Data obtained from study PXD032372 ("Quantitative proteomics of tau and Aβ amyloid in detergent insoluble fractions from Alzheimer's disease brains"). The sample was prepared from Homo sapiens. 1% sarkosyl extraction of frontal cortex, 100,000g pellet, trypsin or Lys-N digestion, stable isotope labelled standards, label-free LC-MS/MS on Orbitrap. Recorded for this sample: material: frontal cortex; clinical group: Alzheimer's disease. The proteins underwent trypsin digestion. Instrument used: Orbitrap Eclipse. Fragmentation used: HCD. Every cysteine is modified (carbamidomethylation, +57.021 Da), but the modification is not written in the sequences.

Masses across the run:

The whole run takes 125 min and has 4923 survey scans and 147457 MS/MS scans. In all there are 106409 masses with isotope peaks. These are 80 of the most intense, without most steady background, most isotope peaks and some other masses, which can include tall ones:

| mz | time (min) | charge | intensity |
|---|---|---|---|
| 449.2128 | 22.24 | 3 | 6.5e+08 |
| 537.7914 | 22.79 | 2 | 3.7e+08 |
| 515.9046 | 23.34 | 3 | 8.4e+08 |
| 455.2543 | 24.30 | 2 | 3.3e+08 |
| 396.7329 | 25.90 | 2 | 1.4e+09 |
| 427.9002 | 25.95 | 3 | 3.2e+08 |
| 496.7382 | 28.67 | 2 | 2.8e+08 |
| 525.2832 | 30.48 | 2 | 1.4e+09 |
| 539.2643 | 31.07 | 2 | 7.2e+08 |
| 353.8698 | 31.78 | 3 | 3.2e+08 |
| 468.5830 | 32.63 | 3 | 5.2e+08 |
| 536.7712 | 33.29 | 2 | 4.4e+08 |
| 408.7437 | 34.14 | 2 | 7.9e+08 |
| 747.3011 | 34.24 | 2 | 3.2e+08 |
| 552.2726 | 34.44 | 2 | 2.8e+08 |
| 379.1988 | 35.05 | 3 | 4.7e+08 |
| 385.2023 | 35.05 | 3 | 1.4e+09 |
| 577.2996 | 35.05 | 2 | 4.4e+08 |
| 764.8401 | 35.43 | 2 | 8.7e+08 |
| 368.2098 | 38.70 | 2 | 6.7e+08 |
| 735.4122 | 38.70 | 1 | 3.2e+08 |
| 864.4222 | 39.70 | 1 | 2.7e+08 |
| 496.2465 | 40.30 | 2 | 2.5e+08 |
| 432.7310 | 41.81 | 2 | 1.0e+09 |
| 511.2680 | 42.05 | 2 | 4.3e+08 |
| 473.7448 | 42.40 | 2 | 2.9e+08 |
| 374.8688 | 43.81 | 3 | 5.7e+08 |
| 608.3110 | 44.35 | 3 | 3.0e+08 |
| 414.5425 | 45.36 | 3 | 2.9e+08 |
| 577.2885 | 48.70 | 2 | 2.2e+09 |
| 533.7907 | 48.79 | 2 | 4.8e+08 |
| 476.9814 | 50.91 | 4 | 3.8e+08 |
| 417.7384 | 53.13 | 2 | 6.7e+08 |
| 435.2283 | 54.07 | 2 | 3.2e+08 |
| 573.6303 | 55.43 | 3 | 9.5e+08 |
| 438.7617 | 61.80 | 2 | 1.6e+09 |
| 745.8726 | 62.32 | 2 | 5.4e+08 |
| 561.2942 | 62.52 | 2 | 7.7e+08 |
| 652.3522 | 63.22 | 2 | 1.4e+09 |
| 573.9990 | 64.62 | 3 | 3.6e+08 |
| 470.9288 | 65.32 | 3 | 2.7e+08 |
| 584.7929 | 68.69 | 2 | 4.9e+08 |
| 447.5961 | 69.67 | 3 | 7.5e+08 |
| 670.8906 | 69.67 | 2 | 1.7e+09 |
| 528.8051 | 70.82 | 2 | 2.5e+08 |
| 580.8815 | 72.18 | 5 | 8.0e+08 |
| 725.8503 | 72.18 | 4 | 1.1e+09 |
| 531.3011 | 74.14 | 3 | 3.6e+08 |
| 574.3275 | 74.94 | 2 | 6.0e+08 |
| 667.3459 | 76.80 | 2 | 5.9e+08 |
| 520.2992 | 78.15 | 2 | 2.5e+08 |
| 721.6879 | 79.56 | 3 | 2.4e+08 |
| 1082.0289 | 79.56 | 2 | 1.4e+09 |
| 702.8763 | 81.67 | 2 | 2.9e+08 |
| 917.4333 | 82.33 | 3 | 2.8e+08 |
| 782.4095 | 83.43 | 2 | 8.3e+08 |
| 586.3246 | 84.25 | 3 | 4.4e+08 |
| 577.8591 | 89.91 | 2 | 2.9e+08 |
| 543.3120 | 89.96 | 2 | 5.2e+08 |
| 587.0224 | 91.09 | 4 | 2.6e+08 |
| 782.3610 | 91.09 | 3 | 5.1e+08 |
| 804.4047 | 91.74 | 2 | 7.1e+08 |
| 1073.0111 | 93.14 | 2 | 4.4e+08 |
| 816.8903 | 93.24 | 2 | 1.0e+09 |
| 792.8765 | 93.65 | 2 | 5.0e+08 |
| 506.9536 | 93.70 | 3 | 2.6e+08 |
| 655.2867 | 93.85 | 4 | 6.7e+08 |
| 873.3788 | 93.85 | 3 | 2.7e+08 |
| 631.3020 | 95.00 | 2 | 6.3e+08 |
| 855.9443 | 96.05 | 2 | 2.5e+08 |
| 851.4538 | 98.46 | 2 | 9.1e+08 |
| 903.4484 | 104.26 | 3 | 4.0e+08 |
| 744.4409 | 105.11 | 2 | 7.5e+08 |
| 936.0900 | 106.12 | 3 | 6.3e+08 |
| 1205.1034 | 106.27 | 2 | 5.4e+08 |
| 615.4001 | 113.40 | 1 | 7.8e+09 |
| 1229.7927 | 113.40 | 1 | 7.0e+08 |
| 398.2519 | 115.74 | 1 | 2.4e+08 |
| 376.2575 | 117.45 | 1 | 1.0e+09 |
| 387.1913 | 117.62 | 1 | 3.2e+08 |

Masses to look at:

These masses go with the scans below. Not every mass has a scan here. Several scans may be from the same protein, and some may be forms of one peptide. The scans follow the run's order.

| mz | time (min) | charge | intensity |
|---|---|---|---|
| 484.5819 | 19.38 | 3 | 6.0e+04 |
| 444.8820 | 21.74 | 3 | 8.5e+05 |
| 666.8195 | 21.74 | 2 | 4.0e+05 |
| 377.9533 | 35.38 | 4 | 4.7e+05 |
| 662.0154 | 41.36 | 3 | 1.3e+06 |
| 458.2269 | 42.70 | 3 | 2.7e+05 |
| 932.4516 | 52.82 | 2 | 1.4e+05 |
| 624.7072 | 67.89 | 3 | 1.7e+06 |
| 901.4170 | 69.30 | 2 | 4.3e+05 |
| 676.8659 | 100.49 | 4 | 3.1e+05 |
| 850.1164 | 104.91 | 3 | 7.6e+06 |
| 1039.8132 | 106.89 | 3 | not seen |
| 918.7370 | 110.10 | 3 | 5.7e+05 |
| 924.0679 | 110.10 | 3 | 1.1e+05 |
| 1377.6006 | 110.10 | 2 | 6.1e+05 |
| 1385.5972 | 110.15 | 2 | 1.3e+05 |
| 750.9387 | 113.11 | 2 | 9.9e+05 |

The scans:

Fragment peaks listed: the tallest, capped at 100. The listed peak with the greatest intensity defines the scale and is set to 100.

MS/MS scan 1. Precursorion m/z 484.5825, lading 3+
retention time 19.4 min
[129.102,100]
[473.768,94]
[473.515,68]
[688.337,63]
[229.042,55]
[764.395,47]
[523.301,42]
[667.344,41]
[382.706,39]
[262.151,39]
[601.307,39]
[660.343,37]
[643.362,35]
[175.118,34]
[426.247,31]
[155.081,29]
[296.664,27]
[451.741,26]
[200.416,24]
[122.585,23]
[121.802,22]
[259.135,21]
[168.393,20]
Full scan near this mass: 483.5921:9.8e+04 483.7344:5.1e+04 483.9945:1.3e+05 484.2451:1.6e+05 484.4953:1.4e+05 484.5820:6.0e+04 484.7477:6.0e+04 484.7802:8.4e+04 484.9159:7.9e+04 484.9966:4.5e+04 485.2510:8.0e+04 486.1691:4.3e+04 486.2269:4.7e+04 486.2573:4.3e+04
Labelled peaks: {"175.118": "y1", "426.247": "y4", "523.301": "y5", "262.151": "y5^2", "667.344": "y7", "764.395": "y8", "382.706": "y8^2", "601.307": "b7", "688.337": "b8", "296.664": "y6-H2O^2", "660.343": "a8", "155.081": "internal PG"}
Best candidate: RGSSAAASPGSPPPGR
Estimated probability: 90%
Runners-up: none in contention

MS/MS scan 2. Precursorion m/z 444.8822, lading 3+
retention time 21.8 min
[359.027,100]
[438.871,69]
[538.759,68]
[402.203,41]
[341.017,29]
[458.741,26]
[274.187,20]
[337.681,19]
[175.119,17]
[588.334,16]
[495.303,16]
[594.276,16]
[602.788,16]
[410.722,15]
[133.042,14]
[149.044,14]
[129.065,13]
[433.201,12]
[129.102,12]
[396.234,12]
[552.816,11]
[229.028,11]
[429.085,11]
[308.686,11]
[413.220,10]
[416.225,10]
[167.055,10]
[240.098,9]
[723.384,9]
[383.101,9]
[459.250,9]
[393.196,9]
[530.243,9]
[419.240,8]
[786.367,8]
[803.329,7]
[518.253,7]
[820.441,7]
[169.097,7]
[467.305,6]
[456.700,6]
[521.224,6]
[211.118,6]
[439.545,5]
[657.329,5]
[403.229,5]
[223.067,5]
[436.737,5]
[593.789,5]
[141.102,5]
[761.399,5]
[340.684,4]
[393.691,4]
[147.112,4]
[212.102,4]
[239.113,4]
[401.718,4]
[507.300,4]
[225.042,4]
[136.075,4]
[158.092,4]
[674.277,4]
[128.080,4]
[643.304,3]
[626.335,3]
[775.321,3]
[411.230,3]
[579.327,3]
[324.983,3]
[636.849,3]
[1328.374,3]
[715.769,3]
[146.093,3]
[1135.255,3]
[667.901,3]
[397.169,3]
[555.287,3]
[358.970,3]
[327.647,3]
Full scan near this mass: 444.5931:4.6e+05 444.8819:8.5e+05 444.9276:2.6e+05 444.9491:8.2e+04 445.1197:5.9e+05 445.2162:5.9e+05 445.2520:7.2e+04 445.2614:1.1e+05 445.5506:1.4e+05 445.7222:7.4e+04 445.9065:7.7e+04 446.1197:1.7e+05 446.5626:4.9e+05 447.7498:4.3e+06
Labelled peaks: {"175.119": "y1", "274.187": "y2", "403.229": "y3", "518.253": "y4", "337.681": "y5^2", "402.203": "y6^2", "458.741": "y7^2", "538.759": "y8^2", "602.788": "y9^2", "530.243": "b4", "158.092": "y1-NH3", "657.329": "y5-NH3", "786.367": "y6-NH3", "393.196": "y6-H2O^2", "393.691": "y6-NH3^2", "593.789": "y9-H2O^2", "594.276": "y9-NH3^2", "239.113": "b2-H2O", "240.098": "b2-NH3", "456.700": "b7-H2O^2", "521.224": "b8-H2O^2", "438.871": "p-H2O^3", "133.042": "imm. C(cam)"}
Best candidate: QQCIERDEVR
Estimated probability: 99%
Runners-up: none in contention

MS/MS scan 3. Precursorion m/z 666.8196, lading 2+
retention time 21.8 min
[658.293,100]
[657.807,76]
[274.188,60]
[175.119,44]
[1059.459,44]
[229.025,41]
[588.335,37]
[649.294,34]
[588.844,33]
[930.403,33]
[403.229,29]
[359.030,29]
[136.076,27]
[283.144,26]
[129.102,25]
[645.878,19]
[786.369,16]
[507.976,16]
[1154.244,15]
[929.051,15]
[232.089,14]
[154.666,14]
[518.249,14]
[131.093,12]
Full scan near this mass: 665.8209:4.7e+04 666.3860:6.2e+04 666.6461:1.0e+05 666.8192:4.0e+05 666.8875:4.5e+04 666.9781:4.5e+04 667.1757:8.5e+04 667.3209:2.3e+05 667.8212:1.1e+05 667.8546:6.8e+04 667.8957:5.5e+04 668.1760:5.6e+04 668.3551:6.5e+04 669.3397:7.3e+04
The same neutral mass as scan 2, at another charge and at about the same time. Recurring here: scan 2's y1, y2, y3 and y4.
Labelled peaks: {"175.119": "y1", "274.188": "y2", "403.229": "y3", "518.249": "y4", "930.403": "b7", "1059.459": "b8", "786.369": "y6-NH3", "657.807": "p-H2O^2"}
Best candidate: QQCIERDEVR
Estimated probability: 90%
Runners-up: none in contention

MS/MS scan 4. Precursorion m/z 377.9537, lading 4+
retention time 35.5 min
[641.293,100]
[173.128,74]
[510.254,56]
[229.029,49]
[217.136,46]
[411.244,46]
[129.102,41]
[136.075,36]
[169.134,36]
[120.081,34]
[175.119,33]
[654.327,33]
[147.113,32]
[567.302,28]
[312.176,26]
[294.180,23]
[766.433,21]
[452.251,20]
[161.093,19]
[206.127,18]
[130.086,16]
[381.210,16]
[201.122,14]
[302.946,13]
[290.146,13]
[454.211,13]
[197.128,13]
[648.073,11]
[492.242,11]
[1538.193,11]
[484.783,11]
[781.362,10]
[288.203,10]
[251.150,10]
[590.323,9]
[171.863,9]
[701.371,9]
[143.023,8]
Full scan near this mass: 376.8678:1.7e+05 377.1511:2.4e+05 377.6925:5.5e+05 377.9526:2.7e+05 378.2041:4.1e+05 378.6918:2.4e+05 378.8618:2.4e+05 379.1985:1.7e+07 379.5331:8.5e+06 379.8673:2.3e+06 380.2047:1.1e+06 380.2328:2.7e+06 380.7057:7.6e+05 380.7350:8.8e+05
Labelled peaks: {"175.119": "y1", "312.176": "y2", "411.244": "y3", "206.127": "y3^2", "766.433": "y7", "452.251": "y8^2", "590.323": "y10^2", "201.122": "b2", "173.128": "a2", "136.075": "imm. Y"}
Best candidate: TVEYLHAQGVVHR
Estimated probability: 99%
Runners-up: none in contention

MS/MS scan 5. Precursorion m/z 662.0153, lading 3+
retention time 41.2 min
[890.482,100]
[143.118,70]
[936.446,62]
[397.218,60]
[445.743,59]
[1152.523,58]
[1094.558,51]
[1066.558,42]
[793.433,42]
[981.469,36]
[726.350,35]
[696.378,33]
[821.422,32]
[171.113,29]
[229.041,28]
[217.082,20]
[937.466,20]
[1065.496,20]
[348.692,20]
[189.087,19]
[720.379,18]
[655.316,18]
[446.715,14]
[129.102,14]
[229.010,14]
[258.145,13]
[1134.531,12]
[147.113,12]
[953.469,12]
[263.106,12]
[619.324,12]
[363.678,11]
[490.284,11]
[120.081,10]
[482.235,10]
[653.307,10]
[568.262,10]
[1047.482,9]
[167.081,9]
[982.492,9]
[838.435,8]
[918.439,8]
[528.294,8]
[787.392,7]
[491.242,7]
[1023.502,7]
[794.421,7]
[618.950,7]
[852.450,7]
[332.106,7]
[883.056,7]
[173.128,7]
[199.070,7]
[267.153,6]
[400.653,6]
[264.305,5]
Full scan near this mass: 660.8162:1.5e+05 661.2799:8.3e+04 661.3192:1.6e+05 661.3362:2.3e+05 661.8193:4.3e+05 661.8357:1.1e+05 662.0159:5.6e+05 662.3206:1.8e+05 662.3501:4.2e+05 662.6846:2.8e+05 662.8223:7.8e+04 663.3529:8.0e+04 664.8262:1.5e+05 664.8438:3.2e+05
Labelled peaks: {"528.294": "y5", "696.378": "y7", "348.692": "y7^2", "793.433": "y8", "397.218": "y8^2", "890.482": "y9", "445.743": "y9^2", "655.316": "b7", "726.350": "b8", "363.678": "b8^2", "981.469": "b11", "491.242": "b11^2", "1094.558": "b12", "821.422": "y18-H2O^2", "446.715": "b10-H2O^2", "482.235": "b11-H2O^2", "1066.558": "a12"}
Best candidate: ARPAGSDAPSALPPPAAGQPR
Estimated probability: 90%
Runners-up: none in contention
Probably mixed in: GLSEDTTEETLK, charge 2, m/z 661.82; its peaks: y1 147.113, b2 171.113, b3 258.145, y4 490.284, y5 619.324, y6 720.379, y8 936.446, y9 1065.496, y10 1152.523

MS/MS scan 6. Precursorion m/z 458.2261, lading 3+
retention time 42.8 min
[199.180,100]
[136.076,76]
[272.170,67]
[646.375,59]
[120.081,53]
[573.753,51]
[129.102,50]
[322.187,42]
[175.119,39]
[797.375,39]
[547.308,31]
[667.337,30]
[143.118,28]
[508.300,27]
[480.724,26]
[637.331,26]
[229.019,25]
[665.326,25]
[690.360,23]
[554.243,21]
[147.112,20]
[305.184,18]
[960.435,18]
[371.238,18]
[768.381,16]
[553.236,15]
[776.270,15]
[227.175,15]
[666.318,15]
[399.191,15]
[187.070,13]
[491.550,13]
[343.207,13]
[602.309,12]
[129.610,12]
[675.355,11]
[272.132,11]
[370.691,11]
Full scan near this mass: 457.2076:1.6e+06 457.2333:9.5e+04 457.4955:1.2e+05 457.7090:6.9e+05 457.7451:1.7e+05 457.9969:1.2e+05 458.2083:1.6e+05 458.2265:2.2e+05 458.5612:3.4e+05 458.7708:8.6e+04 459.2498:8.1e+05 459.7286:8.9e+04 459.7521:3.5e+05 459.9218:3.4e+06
Labelled peaks: {"175.119": "y1", "272.170": "y2", "371.238": "y3", "508.300": "y4", "637.331": "y5", "797.375": "y6", "399.191": "y6^2", "960.435": "y7", "480.724": "y7^2", "573.753": "y9^2", "227.175": "b2", "199.180": "a2", "187.070": "internal GE", "136.076": "imm. Y"}
Best candidate: LIGEYCEHVPR
Estimated probability: 99%
Runners-up: none in contention

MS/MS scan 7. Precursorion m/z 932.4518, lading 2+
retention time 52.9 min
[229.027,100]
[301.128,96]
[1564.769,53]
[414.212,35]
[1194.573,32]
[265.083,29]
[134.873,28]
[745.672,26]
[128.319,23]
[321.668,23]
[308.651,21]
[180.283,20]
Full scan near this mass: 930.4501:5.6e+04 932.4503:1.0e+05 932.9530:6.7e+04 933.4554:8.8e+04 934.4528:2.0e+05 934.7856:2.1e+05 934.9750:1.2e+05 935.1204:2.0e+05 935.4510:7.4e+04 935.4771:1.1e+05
Labelled peaks: {"1194.573": "y10", "301.128": "b2", "414.212": "b3"}
Best candidate: YHLQQNVQFSEDTVR
Estimated probability: 60%
Runners-up: none in contention

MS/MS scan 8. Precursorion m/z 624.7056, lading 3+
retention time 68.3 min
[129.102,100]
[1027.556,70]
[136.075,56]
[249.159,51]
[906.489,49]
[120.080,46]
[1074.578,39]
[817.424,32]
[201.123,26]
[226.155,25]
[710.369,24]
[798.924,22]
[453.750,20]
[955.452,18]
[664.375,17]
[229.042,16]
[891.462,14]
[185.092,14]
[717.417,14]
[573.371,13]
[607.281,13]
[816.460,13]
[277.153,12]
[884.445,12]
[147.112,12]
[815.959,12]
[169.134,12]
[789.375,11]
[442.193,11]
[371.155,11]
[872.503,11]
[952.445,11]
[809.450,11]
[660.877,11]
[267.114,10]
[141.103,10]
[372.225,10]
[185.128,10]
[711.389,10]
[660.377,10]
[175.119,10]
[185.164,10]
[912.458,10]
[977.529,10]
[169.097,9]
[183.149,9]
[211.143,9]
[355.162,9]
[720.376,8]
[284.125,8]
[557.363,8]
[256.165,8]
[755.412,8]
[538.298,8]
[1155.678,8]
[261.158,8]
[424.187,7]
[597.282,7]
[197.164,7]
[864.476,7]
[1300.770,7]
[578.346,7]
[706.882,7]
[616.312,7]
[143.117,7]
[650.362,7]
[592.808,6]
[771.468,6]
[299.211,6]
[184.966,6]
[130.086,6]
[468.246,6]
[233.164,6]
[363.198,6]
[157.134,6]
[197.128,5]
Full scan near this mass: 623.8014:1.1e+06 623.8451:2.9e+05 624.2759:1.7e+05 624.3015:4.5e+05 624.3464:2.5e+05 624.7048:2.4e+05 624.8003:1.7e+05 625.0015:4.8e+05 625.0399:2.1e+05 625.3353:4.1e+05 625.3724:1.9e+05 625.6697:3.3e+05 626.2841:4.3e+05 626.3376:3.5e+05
Labelled peaks: {"147.112": "y1", "468.246": "y4", "597.282": "y5", "710.369": "y6", "809.450": "y7", "906.489": "y8", "453.750": "y8^2", "977.529": "y9", "1074.578": "y10", "650.362": "y12^2", "815.959": "y15^2", "872.503": "y16^2", "573.371": "b5", "129.102": "y1-H2O", "130.086": "y1-NH3", "277.153": "y2-NH3", "363.198": "y3-H2O", "372.225": "b3-NH3", "120.080": "imm. F", "816.460": "y15^2 13C"}
Best candidate: KLFLAPKPAPVLESSFK
Estimated probability: 99%
Runners-up: none in contention

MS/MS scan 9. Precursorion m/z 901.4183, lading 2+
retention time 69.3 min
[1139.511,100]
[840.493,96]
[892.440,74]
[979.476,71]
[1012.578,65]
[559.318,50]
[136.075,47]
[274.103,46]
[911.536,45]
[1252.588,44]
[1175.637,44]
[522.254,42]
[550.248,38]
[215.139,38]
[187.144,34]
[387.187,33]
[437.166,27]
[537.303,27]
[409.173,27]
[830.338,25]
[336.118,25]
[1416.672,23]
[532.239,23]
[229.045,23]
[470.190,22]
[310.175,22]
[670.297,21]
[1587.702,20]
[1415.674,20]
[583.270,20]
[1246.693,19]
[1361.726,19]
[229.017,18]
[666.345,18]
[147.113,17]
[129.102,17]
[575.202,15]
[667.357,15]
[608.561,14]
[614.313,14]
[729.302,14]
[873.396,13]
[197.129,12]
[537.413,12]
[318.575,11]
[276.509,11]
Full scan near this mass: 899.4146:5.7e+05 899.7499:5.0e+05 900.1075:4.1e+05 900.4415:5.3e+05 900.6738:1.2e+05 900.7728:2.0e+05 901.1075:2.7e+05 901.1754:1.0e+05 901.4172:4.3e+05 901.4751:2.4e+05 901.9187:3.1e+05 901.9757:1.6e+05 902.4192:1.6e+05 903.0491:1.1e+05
Labelled peaks: {"147.113": "y1", "310.175": "y2", "537.303": "y4", "666.345": "y5", "892.440": "y7", "979.476": "y8", "1139.511": "y9", "1252.588": "y10", "1587.702": "y13", "215.139": "b2", "387.187": "b4", "550.248": "b5", "129.102": "y1-H2O", "197.129": "b2-H2O", "532.239": "b5-H2O", "187.144": "a2", "522.254": "a5", "274.103": "internal TGD", "336.118": "internal GDY", "437.166": "internal TGDY", "470.190": "internal PEEN", "583.270": "internal PEENI", "136.075": "imm. Y"}
Best candidate: ITGDYLCSPEENIYK
Estimated probability: 99%
Runners-up: none in contention
Probably mixed in: VVQNDAYTAPALPSSIR, charge 2, m/z 901.48; its peaks: y5 559.318, y8 840.493, y9 911.536, y10 1012.578, y11 1175.637

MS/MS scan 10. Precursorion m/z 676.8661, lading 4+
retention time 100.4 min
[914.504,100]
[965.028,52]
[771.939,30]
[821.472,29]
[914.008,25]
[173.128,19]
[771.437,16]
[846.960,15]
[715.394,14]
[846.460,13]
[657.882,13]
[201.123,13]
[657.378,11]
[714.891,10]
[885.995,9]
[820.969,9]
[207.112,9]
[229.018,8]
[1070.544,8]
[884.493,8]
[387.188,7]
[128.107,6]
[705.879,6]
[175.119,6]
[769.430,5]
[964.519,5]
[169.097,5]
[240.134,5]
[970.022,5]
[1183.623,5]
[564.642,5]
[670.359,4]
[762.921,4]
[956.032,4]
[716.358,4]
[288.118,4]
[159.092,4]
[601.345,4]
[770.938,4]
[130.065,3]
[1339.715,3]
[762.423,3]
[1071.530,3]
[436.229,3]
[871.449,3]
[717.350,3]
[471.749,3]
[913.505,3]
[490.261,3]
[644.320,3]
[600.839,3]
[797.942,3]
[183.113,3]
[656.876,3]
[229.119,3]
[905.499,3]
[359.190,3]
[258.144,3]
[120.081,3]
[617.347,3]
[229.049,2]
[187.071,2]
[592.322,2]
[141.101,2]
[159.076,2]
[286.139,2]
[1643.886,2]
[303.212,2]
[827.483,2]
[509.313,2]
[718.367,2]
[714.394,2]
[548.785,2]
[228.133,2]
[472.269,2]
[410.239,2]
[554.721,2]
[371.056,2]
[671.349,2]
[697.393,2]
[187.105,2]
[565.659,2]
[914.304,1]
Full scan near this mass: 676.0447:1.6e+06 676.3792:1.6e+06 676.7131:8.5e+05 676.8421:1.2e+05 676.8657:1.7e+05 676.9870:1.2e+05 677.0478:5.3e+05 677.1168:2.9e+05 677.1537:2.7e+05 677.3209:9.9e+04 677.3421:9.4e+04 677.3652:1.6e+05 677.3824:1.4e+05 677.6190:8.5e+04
Labelled peaks: {"175.119": "y1", "303.212": "y2", "769.430": "y6", "1070.544": "y8", "1183.623": "y9", "592.322": "y9^2", "1339.715": "y11", "670.359": "y11^2", "705.879": "y12^2", "762.423": "y13^2", "797.942": "y14^2", "846.460": "y15^2", "564.642": "y15^3", "201.123": "b2", "644.320": "b6", "871.449": "b8", "183.113": "b2-H2O", "173.128": "a2", "159.092": "imm. W", "762.921": "y13^2 13C", "846.960": "y15^2 13C"}
Best candidate: LSSLQDVQAAPALAGVLWDHLSEKR
Estimated probability: 99%
Runners-up: none in contention
Probably mixed in: VTGEVLDILTRLPESVER, charge 3, m/z 676.05; its peaks: b3 258.144, b4 387.188, y4 490.261, y6 716.358

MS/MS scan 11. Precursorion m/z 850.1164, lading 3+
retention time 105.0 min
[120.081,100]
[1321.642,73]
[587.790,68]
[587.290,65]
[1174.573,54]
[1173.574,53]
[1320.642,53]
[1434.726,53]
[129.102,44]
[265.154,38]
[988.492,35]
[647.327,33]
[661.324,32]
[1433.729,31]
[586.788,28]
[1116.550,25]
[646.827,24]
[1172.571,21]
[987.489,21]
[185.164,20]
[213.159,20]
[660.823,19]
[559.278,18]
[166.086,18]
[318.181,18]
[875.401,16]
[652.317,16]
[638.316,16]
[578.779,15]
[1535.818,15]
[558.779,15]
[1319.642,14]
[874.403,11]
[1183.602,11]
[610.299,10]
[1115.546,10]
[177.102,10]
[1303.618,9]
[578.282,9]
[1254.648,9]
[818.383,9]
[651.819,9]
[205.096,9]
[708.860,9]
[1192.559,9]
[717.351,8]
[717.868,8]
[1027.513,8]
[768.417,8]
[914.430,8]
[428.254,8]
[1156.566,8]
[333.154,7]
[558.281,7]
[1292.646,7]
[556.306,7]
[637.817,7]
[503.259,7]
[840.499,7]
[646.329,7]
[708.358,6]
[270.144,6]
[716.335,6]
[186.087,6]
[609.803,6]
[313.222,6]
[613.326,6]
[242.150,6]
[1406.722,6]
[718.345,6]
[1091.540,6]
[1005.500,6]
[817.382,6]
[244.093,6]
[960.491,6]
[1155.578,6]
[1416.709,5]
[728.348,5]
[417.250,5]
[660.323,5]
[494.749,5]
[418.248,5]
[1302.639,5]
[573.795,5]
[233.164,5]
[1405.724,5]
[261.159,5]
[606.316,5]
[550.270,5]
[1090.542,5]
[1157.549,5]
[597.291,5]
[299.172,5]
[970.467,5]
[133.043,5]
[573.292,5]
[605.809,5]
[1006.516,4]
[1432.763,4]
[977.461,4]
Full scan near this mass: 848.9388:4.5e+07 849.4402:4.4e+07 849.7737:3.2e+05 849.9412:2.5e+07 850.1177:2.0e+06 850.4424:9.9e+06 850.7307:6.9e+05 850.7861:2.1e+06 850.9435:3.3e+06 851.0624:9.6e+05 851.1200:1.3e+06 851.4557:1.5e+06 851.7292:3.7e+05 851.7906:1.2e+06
Against scan 10, this peptide measures about 156.11 Da lighter. Moved by the same mass, divided by the ion's charge: scan 10's y6 to 613.326 (y5 here), y8 to 914.430 (y7 here), y9 to 1027.513 (y8 here), y11 to 1183.602 (y10 here), y15^2 to 768.417 (y14^2 here).
Labelled peaks: {"613.326": "y5", "728.348": "y6", "914.430": "y7", "1027.513": "y8", "1183.602": "y10", "1254.648": "y11", "1535.818": "y14", "768.417": "y14^2", "129.102": "y1-H2O", "270.144": "b3-H2O", "1405.724": "b15-NH3", "1406.722": "b15-NH3 13C"}
Best candidate: LSSLQDVQAAPALAGVLWDHLSEK
Estimated probability: 90%
Runners-up: none in contention

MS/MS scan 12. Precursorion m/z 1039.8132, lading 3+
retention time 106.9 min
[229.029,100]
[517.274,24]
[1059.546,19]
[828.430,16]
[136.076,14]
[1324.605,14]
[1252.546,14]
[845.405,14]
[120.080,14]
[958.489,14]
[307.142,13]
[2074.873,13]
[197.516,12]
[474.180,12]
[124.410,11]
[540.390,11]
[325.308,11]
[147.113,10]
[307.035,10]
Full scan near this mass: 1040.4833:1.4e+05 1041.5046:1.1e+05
Labelled peaks: {"147.113": "y1", "307.142": "y2", "517.274": "y4", "845.405": "y7", "958.489": "y8", "1059.546": "y9", "1252.546": "b11", "120.080": "imm. F"}
Best candidate: TQDHDENVALEACEFWLTLAEQPICK
Estimated probability: 90%
Runners-up: none in contention

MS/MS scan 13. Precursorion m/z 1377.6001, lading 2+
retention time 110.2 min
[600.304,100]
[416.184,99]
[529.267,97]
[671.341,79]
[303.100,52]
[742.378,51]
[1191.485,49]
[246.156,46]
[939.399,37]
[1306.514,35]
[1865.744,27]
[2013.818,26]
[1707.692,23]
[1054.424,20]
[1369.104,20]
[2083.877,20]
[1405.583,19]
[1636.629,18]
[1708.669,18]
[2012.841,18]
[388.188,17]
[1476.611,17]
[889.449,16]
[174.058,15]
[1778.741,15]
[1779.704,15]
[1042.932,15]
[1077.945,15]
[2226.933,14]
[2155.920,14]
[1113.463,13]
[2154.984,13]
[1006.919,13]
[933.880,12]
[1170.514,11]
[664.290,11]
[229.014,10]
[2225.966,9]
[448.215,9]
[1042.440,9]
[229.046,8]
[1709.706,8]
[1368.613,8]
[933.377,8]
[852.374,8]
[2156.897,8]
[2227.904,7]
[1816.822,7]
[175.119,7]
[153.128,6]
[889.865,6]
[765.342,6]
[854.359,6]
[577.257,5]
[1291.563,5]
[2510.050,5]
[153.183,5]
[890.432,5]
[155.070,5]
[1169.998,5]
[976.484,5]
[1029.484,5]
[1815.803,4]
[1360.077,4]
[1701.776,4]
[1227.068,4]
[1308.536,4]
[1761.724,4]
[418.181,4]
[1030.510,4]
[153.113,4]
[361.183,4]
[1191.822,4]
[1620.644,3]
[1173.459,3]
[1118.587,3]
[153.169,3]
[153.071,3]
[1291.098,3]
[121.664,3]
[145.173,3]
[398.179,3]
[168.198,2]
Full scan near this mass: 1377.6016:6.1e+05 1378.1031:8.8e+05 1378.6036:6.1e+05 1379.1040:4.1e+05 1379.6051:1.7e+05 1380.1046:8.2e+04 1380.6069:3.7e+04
Labelled peaks: {"175.119": "y1", "246.156": "y2", "361.183": "y3", "448.215": "y4", "577.257": "y5", "664.290": "y6", "765.342": "y7", "852.374": "y8", "939.399": "y9", "1054.424": "y10", "1191.485": "y11", "1306.514": "y12", "1405.583": "y13", "1476.611": "y14", "1636.629": "y15", "1707.692": "y16", "854.359": "y16^2", "1778.741": "y17", "889.865": "y17^2", "1865.744": "y18", "933.377": "y18^2", "2012.841": "y19", "1006.919": "y19^2", "2083.877": "y20", "1042.440": "y20^2", "1077.945": "y21^2", "2225.966": "y22", "1113.463": "y22^2", "1169.998": "y23^2", "1291.098": "y25^2", "174.058": "b1", "303.100": "b2", "416.184": "b3", "529.267": "b4", "600.304": "b5", "671.341": "b6", "742.378": "b7", "889.449": "b8", "976.484": "b9", "1815.803": "b17", "1173.459": "y11-H2O", "1761.724": "y17-NH3", "398.179": "b3-H2O", "388.188": "a3", "1368.613": "p-H2O^2", "1369.104": "p-NH3^2", "933.880": "y18^2 13C", "1042.932": "y20^2 13C"}
Best candidate: [Acetyl]-MELLAAAFSAACAVDHDSSTSESDAR
Estimated probability: 99%
Runners-up: none in contention

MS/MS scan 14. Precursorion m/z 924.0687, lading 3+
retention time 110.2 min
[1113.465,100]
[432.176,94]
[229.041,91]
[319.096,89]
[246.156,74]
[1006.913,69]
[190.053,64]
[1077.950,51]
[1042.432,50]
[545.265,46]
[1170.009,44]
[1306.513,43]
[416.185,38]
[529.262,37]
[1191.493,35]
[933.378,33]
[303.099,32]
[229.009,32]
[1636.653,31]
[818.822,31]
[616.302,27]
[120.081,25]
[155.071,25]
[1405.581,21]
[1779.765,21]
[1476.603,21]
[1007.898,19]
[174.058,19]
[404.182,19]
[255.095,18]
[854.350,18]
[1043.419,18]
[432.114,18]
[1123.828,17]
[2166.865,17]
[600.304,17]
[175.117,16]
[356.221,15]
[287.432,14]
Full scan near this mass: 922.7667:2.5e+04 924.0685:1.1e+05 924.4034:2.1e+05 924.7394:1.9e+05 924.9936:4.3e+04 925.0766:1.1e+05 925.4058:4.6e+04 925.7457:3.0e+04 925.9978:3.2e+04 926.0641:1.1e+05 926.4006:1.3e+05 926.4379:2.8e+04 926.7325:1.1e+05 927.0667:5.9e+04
Compared with scan 13, the neutral mass is about 16.00 Da heavier. Shared peaks include scan 13's y15, y16^2, y18^2, y19^2, y20^2, y21^2, y22^2 and y23^2. Moved by the same mass: scan 13's b1 to 190.053, b2 to 319.096, b3 to 432.176, b4 to 545.265, b5 to 616.302.
Labelled peaks: {"175.117": "y1", "246.156": "y2", "1191.493": "y11", "1306.513": "y12", "1405.581": "y13", "1476.603": "y14", "1636.653": "y15", "818.822": "y15^2", "854.350": "y16^2", "933.378": "y18^2", "1006.913": "y19^2", "1042.432": "y20^2", "1077.950": "y21^2", "1113.465": "y22^2", "1170.009": "y23^2", "190.053": "b1", "319.096": "b2", "432.176": "b3", "545.265": "b4", "616.302": "b5", "255.095": "b2-CH4SO", "404.182": "a3", "120.081": "imm. F"}
Best candidate: [Acetyl]-M[Oxidation]ELLAAAFSAACAVDHDSSTSESDAR
Estimated probability: 99%
Runners-up: none in contention

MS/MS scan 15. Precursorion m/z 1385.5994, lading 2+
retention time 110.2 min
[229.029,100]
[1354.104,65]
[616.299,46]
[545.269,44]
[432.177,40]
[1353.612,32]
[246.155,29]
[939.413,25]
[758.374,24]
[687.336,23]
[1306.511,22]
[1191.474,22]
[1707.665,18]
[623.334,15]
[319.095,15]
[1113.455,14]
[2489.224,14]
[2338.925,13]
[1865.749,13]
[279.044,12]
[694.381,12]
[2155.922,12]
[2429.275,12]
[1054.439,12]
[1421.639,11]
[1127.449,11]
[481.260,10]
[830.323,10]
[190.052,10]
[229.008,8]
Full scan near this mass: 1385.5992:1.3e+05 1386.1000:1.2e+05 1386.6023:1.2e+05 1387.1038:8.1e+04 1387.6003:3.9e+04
Same neutral mass as scan 14, in a different charge state and at about the same time. The peaks in common include scan 14's b2, b3, b4, b5, y2, y11, y12 and y22^2.
Labelled peaks: {"246.155": "y2", "939.413": "y9", "1054.439": "y10", "1191.474": "y11", "1306.511": "y12", "1707.665": "y16", "1865.749": "y18", "1113.455": "y22^2", "190.052": "b1", "319.095": "b2", "432.177": "b3", "545.269": "b4", "616.299": "b5", "687.336": "b6", "758.374": "b7", "481.260": "b4-CH4SO", "623.334": "b6-CH4SO"}
Best candidate: [Acetyl]-M[Oxidation]ELLAAAFSAACAVDHDSSTSESDAR
Estimated probability: 99%
Runners-up: none in contention

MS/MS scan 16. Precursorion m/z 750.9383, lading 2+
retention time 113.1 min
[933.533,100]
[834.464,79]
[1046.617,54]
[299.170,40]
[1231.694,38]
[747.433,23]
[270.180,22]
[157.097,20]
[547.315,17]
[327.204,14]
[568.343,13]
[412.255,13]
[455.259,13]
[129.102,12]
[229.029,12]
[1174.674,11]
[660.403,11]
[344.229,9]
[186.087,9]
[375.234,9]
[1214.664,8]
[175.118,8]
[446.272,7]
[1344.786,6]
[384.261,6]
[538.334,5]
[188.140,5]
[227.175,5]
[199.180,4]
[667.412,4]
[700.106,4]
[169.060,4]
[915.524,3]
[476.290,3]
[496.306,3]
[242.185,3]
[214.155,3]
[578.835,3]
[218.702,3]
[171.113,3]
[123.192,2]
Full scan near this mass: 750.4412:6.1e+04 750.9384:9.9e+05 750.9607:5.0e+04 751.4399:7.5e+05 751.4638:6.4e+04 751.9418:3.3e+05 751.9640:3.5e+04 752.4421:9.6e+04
Labelled peaks: {"175.118": "y1", "1174.674": "y11", "1231.694": "y12", "1344.786": "y13", "157.097": "b2", "270.180": "b3", "327.204": "b4", "578.835": "y11-H2O^2", "1214.664": "y12-NH3", "129.102": "a2", "242.185": "a3"}
Best candidate: GVLGTITAVVKTEGR
Estimated probability: 35%
Runners-up: none in contention

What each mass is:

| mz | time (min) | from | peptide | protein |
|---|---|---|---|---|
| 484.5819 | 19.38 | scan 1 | RGSSAAASPGSPPPGR | STK32C |
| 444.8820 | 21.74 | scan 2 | QQCIERDEVR | STK32C |
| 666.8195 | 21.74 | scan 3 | QQCIERDEVR | STK32C |
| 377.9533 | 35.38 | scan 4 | TVEYLHAQGVVHR | RPS6KA3 |
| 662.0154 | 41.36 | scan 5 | ARPAGSDAPSALPPPAAGQPR | STK32C |
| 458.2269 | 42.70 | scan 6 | LIGEYCEHVPR | AP3B2 |
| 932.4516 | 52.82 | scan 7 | YHLQQNVQFSEDTVR (uncertain) | STK32C, if the peptide is right |
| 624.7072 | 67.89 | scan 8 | KLFLAPKPAPVLESSFK | AP3B2 |
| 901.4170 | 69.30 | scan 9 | ITGDYLCSPEENIYK | UNC119 |
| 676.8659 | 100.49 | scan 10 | LSSLQDVQAAPALAGVLWDHLSEKR | STK32C |
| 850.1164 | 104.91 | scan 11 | LSSLQDVQAAPALAGVLWDHLSEK | STK32C |
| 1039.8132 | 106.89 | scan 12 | TQDHDENVALEACEFWLTLAEQPICK | TNPO2 |
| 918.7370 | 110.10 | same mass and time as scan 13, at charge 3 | [Acetyl]-MELLAAAFSAACAVDHDSSTSESDAR | NGEF |
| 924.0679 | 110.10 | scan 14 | [Acetyl]-M[Oxidation]ELLAAAFSAACAVDHDSSTSESDAR | NGEF |
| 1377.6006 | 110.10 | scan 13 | [Acetyl]-MELLAAAFSAACAVDHDSSTSESDAR | NGEF |
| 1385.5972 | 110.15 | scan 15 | [Acetyl]-M[Oxidation]ELLAAAFSAACAVDHDSSTSESDAR | NGEF |
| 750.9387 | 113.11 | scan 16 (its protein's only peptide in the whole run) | GVLGTITAVVKTEGR (only a guess) | UCP1, if the peptide is right (rests on one peptide) |

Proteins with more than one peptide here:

- Scans 1, 2, 3, 5, 10 and 11: 5 peptides of Serine/threonine-protein kinase 32C (STK32C, Q86UX6). These scans cover residues 8-44, 127-136 and 341-365 of its 486 residues. Scan 7 may belong here too.
- Scans 6 and 8: 2 peptides of AP-3 complex subunit beta-2 (AP3B2, Q13367). These scans cover residues 507-517 and 601-617 of its 1082 residues.